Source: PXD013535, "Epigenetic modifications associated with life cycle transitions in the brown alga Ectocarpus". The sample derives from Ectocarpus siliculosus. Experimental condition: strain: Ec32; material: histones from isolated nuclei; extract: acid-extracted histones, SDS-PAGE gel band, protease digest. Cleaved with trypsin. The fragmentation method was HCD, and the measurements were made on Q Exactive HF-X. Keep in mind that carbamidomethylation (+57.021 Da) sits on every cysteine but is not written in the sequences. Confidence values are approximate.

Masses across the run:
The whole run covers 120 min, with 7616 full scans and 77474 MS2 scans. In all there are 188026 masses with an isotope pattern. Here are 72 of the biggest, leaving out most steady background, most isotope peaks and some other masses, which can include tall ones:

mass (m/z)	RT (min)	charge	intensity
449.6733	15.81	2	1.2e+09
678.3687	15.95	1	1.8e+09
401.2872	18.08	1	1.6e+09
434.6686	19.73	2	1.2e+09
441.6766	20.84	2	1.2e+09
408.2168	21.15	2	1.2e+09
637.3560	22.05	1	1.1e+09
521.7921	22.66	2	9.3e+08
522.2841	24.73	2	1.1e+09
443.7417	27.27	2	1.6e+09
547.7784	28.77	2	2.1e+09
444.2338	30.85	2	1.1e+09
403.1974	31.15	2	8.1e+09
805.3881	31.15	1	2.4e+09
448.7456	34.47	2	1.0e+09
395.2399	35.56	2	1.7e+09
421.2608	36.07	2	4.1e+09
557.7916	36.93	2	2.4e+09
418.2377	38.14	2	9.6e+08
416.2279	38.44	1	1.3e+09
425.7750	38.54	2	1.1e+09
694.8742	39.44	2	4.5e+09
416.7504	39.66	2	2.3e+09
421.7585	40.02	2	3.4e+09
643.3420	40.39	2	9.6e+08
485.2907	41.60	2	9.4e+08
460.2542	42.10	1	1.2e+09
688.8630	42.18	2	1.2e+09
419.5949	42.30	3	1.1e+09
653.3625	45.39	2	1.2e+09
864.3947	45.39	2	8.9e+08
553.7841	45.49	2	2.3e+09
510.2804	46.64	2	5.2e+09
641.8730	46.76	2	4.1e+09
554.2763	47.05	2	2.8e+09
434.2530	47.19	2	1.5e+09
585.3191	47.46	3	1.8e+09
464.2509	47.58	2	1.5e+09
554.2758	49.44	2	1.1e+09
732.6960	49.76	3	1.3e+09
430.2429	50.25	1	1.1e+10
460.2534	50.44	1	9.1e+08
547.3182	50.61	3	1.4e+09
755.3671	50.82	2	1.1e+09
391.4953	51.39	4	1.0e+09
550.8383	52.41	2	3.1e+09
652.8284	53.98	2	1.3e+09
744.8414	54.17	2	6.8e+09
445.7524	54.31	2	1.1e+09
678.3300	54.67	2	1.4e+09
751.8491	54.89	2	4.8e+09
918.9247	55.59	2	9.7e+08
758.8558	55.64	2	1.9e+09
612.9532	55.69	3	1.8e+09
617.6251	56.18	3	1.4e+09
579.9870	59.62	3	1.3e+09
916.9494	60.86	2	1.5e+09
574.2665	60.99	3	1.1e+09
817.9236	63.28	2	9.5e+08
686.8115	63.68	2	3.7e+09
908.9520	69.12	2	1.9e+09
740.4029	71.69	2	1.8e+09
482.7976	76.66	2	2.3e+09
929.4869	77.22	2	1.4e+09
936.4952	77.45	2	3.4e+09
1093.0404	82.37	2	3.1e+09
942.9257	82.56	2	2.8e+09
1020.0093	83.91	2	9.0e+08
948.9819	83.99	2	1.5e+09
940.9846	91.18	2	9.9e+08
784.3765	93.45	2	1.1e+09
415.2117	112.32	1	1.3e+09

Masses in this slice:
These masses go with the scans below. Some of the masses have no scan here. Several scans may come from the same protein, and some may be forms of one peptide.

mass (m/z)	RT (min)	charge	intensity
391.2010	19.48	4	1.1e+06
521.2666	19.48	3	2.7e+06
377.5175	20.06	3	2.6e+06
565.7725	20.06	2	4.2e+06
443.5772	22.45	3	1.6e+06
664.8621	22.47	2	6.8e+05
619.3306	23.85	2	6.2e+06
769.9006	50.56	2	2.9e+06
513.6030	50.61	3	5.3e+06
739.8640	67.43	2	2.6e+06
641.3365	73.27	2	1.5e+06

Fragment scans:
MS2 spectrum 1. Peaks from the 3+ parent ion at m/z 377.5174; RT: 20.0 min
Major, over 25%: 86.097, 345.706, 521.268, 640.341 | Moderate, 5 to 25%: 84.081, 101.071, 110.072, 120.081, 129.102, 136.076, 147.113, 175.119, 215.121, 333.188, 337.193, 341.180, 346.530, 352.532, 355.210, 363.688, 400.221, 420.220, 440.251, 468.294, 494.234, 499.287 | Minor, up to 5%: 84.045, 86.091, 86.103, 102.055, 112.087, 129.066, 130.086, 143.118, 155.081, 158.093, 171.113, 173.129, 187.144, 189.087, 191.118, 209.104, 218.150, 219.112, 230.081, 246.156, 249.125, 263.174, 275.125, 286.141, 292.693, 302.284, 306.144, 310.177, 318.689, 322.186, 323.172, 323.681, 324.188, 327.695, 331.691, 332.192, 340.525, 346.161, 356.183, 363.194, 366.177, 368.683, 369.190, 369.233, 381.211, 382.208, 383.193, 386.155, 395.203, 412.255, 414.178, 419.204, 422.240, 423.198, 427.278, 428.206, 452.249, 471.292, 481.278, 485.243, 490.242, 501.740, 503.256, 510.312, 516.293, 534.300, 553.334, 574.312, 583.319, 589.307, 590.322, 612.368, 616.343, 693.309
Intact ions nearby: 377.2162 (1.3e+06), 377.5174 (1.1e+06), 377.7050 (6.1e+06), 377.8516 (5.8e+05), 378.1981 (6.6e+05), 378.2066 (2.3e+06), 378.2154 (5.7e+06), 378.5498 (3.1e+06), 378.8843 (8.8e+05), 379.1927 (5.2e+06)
Peak labels:
* 147.113 = y1 +K
* 310.177 = y2 +Y
* 381.211 = y3 +A
* 452.249 = y4 +A
* 589.307 = y5 +H
* 363.688 = y6 2+ +H
* 428.206 = y7 2+ +E
* 501.740 = y8 2+ +F
* 129.066 = b2 +GA
* 129.102 = y1-H2O
* 130.086 = y1-NH3
* 419.204 = y7-H2O 2+
* 101.071 = a2
* 84.045 = Imm-E-H2O
* 84.081 = Imm-K-NH3
* 102.055 = Imm-E
* 110.072 = Imm-H
* 120.081 = Imm-F
* 136.076 = Imm-Y
Peptide call: GAFEHHAAYK
Estimated confidence: confident, 99%

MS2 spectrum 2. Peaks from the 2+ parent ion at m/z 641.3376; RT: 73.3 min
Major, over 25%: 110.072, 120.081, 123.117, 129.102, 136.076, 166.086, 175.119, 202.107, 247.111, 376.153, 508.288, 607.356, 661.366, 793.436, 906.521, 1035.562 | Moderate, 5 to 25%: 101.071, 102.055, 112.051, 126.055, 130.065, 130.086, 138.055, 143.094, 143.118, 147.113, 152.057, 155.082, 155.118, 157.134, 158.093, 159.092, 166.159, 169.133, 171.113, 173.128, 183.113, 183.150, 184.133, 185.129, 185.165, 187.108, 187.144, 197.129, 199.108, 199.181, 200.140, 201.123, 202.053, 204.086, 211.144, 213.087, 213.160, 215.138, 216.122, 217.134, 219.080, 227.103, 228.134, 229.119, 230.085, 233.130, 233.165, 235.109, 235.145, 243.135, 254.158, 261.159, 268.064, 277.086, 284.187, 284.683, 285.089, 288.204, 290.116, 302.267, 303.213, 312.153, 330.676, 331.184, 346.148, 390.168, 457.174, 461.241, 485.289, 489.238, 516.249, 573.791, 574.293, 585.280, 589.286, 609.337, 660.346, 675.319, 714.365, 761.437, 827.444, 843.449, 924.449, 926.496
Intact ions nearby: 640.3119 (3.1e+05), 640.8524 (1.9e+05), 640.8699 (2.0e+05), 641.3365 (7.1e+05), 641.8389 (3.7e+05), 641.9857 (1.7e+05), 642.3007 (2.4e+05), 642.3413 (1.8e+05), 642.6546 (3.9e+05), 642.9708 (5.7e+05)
Peak labels:
* 175.119 = y1 +R
* 288.204 = y2 +L
* 508.288 = y4 +GY
* 607.356 = y5 +V
* 793.436 = y6 +W
* 906.521 = y7 +L
* 1035.562 = y8 +E
* 247.111 = b2 +VM[Oxidation]
* 376.153 = b3 +E
* 489.238 = b4 +L
* 675.319 = b5 +W
* 158.093 = y1-NH3
* 183.113 = b2-CH4SO
* 312.153 = b3-CH4SO
* 461.241 = a4
* 609.337 = p-CH4SO 2+
* 390.168 = internal M[Oxidation]EL
* 102.055 = Imm-E
* 136.076 = Imm-Y
* 159.092 = Imm-W
Peptide call: VM[Oxidation]ELWVGYLR
Estimated confidence: confident, 99%

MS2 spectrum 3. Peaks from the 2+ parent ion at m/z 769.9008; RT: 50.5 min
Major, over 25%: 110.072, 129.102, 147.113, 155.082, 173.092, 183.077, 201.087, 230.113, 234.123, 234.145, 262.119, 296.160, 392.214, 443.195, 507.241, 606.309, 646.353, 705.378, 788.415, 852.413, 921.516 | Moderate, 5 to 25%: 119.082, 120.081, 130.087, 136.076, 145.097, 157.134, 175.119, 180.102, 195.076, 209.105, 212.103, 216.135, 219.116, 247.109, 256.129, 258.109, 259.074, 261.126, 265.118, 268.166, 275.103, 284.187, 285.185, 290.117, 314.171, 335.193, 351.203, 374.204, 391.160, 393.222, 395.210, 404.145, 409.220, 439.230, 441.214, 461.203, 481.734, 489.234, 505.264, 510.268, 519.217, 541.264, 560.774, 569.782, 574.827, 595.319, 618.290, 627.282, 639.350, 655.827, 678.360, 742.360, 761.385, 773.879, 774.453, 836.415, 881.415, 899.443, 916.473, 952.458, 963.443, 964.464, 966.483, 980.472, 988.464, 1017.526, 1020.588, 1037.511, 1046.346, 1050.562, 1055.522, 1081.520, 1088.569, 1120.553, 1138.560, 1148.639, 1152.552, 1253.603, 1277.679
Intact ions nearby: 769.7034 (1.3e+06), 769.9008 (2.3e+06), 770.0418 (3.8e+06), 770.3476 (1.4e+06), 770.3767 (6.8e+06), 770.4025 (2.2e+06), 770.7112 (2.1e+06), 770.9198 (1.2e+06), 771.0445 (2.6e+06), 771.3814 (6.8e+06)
Peak labels:
* 175.119 = y1 +R
* 646.353 = y6
* 774.453 = y7 +K
* 921.516 = y8 +F
* 1020.588 = y9 +V
* 1148.639 = y10 +Q
* 574.827 = y10 2+
* 1277.679 = y11 +E
* 639.350 = y11 2+
* 262.119 = b2 +NF
* 391.160 = b3 +E
* 519.217 = b4 +Q
* 618.290 = b5 +V
* 234.123 = a2
* 761.385 = p-NH3 2+
* 120.081 = Imm-F
Peptide call: NFEQVFKPSSSLR
Estimated confidence: confident, 99%

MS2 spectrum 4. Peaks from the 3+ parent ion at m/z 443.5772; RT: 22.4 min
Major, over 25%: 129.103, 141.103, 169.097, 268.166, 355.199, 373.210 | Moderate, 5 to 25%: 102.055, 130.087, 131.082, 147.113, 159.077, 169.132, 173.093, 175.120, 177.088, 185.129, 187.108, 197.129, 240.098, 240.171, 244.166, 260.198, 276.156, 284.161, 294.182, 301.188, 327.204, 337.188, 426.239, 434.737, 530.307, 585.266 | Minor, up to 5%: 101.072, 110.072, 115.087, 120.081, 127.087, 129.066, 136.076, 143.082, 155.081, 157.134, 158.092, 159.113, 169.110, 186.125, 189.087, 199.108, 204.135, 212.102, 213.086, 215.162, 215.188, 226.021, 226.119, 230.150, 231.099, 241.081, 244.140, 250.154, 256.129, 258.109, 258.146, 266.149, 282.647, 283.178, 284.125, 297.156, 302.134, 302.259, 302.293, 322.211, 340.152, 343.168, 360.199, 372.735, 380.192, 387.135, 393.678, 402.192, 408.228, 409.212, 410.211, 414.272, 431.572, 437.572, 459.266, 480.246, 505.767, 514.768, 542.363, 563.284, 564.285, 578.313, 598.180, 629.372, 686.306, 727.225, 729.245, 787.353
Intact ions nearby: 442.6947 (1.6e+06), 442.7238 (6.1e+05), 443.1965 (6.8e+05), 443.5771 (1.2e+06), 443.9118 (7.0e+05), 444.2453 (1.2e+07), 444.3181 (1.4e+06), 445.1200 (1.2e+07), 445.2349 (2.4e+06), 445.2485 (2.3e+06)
Peak labels:
* 147.113 = y1 +K
* 204.135 = y2 +G
* 301.188 = y3 +P
* 414.272 = y4 +L
* 542.363 = y5 +K
* 322.211 = y6 2+ +T
* 372.735 = y7 2+ +T
* 244.140 = b2 +SR
* 585.266 = b5 +EPD
* 686.306 = b6 +T
* 787.353 = b7 +T
* 514.768 = b9 2+ +KL
* 129.103 = y1-H2O
* 130.087 = y1-NH3
* 186.125 = y2-H2O
* 187.108 = y2-NH3
* 283.178 = y3-H2O
* 284.161 = y3-NH3
* 284.125 = b5-H2O 2+
* 505.767 = b9-H2O 2+
* 437.572 = p-H2O 3+
* 102.055 = Imm-E
Peptide call: SREPDTTKLPGK
Estimated confidence: fairly confident, 90%

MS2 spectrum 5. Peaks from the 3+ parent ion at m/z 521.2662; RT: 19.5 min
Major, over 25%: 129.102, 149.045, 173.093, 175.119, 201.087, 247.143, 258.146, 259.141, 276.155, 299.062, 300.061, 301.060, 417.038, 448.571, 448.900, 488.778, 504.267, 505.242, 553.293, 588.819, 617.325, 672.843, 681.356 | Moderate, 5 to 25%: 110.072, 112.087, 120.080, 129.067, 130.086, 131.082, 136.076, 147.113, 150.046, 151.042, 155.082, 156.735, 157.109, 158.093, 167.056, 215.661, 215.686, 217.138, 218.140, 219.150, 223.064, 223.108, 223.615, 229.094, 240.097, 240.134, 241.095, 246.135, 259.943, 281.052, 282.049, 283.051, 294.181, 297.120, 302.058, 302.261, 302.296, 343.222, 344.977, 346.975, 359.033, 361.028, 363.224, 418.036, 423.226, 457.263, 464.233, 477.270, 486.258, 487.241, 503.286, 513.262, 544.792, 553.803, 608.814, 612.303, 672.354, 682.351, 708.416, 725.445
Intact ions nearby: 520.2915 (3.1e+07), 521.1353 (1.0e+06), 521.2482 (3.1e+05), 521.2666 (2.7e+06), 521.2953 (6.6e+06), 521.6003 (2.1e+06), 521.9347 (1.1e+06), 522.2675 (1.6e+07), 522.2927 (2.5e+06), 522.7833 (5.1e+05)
Peak labels:
* 175.119 = y1 +R
* 725.445 = y6
* 363.224 = y6 2+
* 488.778 = y9 2+ +GGH
* 553.293 = y10 2+ +E
* 588.819 = y11 2+ +A
* 617.325 = y12 2+ +G
* 681.356 = y13 2+ +Q
* 201.087 = b2 +AE
* 157.109 = y1-H2O
* 158.093 = y1-NH3
* 708.416 = y6-NH3
* 608.814 = y12-NH3 2+
* 672.354 = y13-H2O 2+
* 672.843 = y13-NH3 2+
* 173.093 = a2
* 110.072 = Imm-H
* 112.087 = Imm-R-NH3
Peptide call: AEQGAEGGHPTVRPR
Estimated confidence: confident, 98%

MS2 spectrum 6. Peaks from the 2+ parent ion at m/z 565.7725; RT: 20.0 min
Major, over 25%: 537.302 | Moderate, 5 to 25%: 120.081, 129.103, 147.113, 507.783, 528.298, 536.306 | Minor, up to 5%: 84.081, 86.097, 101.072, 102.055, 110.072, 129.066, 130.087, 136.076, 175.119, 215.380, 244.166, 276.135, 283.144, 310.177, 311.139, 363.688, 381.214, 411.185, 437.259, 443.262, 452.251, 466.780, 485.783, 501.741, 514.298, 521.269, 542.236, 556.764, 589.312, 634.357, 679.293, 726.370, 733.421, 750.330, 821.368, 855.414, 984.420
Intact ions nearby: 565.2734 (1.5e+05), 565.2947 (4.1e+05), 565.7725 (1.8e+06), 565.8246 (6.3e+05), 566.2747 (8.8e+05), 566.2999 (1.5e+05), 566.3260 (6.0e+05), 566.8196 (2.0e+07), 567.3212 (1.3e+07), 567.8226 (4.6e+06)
The same neutral mass as scan 1, at another charge and at about the same time. Recurring here: scan 1's b2, y1, y2, y3, y4, y5, y6 2+ and y8 2+.
Peak labels:
* 147.113 = y1 +K
* 310.177 = y2 +Y
* 381.214 = y3 +A
* 452.251 = y4 +A
* 589.312 = y5 +H
* 726.370 = y6 +H
* 363.688 = y6 2+
* 855.414 = y7 +E
* 501.741 = y8 2+ +F
* 129.066 = b2 +GA
* 276.135 = b3 +F
* 542.236 = b5 +EH
* 679.293 = b6 +H
* 750.330 = b7 +A
* 821.368 = b8 +A
* 411.185 = b8 2+
* 129.103 = y1-H2O
* 130.087 = y1-NH3
* 101.072 = a2
* 556.764 = p-H2O 2+
* 84.081 = Imm-K-NH3
* 102.055 = Imm-E
* 110.072 = Imm-H
* 120.081 = Imm-F
* 136.076 = Imm-Y
Peptide call: GAFEHHAAYK
Estimated confidence: confident, 99%

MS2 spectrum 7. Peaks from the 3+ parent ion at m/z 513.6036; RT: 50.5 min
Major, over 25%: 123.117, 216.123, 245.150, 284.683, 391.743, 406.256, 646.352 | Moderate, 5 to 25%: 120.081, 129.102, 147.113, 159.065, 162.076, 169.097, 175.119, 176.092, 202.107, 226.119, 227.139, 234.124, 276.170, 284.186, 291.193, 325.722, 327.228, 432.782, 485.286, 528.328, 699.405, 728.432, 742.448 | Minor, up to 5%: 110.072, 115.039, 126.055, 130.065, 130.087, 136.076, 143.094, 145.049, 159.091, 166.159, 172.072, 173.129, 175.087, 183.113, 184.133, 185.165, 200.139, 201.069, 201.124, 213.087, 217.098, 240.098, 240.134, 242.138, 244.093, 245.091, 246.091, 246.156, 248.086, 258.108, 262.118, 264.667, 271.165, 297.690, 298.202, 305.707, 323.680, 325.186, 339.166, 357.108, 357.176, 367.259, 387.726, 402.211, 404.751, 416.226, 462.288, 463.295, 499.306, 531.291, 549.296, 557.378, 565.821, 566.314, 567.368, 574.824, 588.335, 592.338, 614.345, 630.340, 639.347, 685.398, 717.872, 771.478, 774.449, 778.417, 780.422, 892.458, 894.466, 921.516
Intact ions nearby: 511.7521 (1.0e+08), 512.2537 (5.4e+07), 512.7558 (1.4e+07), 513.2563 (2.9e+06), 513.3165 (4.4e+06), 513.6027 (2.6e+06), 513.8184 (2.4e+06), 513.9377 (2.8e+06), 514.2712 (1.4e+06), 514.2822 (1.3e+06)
Same neutral mass as scan 3, at another charge and at about the same time. Shared peaks include that scan's b2, y1, y6, y7, y8, y10 2+ and y11 2+.
Peak labels:
* 175.119 = y1 +R
* 549.296 = y5
* 646.352 = y6 +P
* 323.680 = y6 2+
* 774.449 = y7 +K
* 387.726 = y7 2+
* 921.516 = y8 +F
* 574.824 = y10 2+ +QV
* 639.347 = y11 2+ +E
* 262.118 = b2 +NF
* 531.291 = y5-H2O
* 565.821 = y10-H2O 2+
* 566.314 = y10-NH3 2+
* 630.340 = y11-H2O 2+
* 245.091 = b2-NH3
* 234.124 = a2
* 120.081 = Imm-F
Peptide call: NFEQVFKPSSSLR
Estimated confidence: fairly confident, 90%

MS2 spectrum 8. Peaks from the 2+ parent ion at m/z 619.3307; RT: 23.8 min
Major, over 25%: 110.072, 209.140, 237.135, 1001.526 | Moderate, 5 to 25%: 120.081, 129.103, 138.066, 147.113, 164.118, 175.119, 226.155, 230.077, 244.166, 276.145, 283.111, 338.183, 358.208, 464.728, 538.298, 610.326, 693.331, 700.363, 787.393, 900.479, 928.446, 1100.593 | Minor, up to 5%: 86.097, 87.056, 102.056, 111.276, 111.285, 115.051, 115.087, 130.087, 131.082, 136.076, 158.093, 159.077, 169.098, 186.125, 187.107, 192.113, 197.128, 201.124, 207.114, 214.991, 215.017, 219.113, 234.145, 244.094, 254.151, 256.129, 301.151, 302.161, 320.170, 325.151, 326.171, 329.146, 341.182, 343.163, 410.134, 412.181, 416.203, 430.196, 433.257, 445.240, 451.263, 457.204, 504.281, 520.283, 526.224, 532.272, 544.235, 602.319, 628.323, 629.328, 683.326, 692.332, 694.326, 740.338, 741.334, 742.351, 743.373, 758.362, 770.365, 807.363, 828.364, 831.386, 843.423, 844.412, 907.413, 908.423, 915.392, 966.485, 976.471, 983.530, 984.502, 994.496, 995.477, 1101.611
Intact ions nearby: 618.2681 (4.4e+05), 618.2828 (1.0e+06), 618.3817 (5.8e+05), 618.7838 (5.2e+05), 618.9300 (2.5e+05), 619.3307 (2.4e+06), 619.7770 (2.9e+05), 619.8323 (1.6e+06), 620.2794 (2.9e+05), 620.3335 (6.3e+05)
Peak labels:
* 147.113 = y1 +K
* 244.166 = y2 +P
* 358.208 = y3 +N
* 445.240 = y4 +S
* 532.272 = y5 +S
* 302.161 = y6 2+ +A
* 700.363 = y7 +P
* 787.393 = y8 +S
* 900.479 = y9 +I
* 1001.526 = y10 +T
* 1100.593 = y11 +V
* 237.135 = b2 +HV
* 338.183 = b3 +T
* 451.263 = b4 +I
* 538.298 = b5 +S
* 994.496 = b10
* 129.103 = y1-H2O
* 130.087 = y1-NH3
* 226.155 = y2-H2O
* 341.182 = y3-NH3
* 770.365 = y8-NH3
* 984.502 = y10-NH3
* 320.170 = b3-H2O
* 433.257 = b4-H2O
* 520.283 = b5-H2O
* 209.140 = a2
* 610.326 = p-H2O 2+
* 131.082 = internal AS-CO
* 159.077 = internal AS
* 169.098 = internal PA
* 201.124 = internal VT
* 256.129 = internal SPA
* 343.163 = internal SPAS
* 457.204 = internal PASSN
* 86.097 = Imm-L/I
* 87.056 = Imm-N
* 110.072 = Imm-H
Peptide call: HVTISPASSNPK
Estimated confidence: confident, 99%
Probably mixed in: GGDVTNPETAM[Oxidation]K (2+), giving b2 115.051, b3 230.077, b4 329.146, b5 430.196, b6 544.235, y6 692.332, y8 907.413

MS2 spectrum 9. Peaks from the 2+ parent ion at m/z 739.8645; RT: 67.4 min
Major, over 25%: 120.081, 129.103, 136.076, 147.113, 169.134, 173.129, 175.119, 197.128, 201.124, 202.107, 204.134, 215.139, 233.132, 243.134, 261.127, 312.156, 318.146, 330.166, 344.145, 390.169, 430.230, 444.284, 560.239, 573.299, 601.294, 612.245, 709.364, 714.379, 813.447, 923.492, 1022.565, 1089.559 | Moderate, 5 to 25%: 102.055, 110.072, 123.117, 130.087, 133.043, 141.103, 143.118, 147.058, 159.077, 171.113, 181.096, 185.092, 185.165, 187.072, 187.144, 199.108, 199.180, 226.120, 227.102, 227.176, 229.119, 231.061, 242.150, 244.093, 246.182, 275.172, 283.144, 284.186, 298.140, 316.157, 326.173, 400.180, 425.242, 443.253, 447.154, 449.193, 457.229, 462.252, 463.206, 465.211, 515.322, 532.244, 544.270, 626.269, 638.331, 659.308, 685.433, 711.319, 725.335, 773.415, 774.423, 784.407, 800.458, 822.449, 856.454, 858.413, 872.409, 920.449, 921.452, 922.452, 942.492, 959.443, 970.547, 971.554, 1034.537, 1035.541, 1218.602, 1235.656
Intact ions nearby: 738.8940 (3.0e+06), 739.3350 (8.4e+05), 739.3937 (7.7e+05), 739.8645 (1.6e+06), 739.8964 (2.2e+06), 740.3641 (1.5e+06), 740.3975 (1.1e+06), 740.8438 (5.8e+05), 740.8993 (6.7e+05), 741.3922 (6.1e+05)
Peak labels:
* 147.113 = y1 +K
* 204.134 = y2 +G
* 430.230 = y4 +PE
* 544.270 = y5 +N
* 601.294 = y6 +G
* 714.379 = y7 +L
* 813.447 = y8 +V
* 942.492 = y9 +E
* 1089.559 = y10 +F
* 1218.602 = y11 +E
* 261.127 = b2 +M[Oxidation]L
* 390.169 = b3 +E
* 129.103 = y1-H2O
* 130.087 = y1-NH3
* 197.128 = b2-CH4SO
* 326.173 = b3-CH4SO
* 233.132 = a2
* 102.055 = Imm-E
* 120.081 = Imm-F
Peptide call: M[Oxidation]LEFEVLGNPEGK
Estimated confidence: confident, 99%
Probably mixed in: DDLIVTLAGYKDR (2+), giving y1 175.119, b2 231.061, b3 344.145, b4 457.229, y5 638.331, y6 709.364, y7 822.449, y8 923.492, y9 1022.565

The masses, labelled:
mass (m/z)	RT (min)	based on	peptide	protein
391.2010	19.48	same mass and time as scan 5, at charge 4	AEQGAEGGHPTVRPR	Uncharacterized protein (D7FL08)
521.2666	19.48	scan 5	AEQGAEGGHPTVRPR	Uncharacterized protein (D7FL08)
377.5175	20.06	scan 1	GAFEHHAAYK	Uncharacterized protein (D7FL08)
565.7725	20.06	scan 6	GAFEHHAAYK	Uncharacterized protein (D7FL08)
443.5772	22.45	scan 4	SREPDTTKLPGK	Uncharacterized protein (D7FL08)
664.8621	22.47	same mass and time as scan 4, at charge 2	SREPDTTKLPGK	Uncharacterized protein (D7FL08)
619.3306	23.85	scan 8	HVTISPASSNPK	Uncharacterized protein (D7FL08)
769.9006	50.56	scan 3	NFEQVFKPSSSLR	Uncharacterized protein (D7FL08)
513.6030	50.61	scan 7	NFEQVFKPSSSLR	Uncharacterized protein (D7FL08)
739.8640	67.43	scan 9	M[Oxidation]LEFEVLGNPEGK	Uncharacterized protein (D7FL08)
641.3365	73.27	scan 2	VM[Oxidation]ELWVGYLR	Uncharacterized protein (D7FL08)

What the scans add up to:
- Scans 1, 2, 3, 4, 5, 6, 7, 8 and 9: 7 peptides of Uncharacterized protein (Esi_0150_0067, D7FL08). These scans cover residues 16-27, 33-55, 68-79, 248-270 and 374-388 of its 398 residues.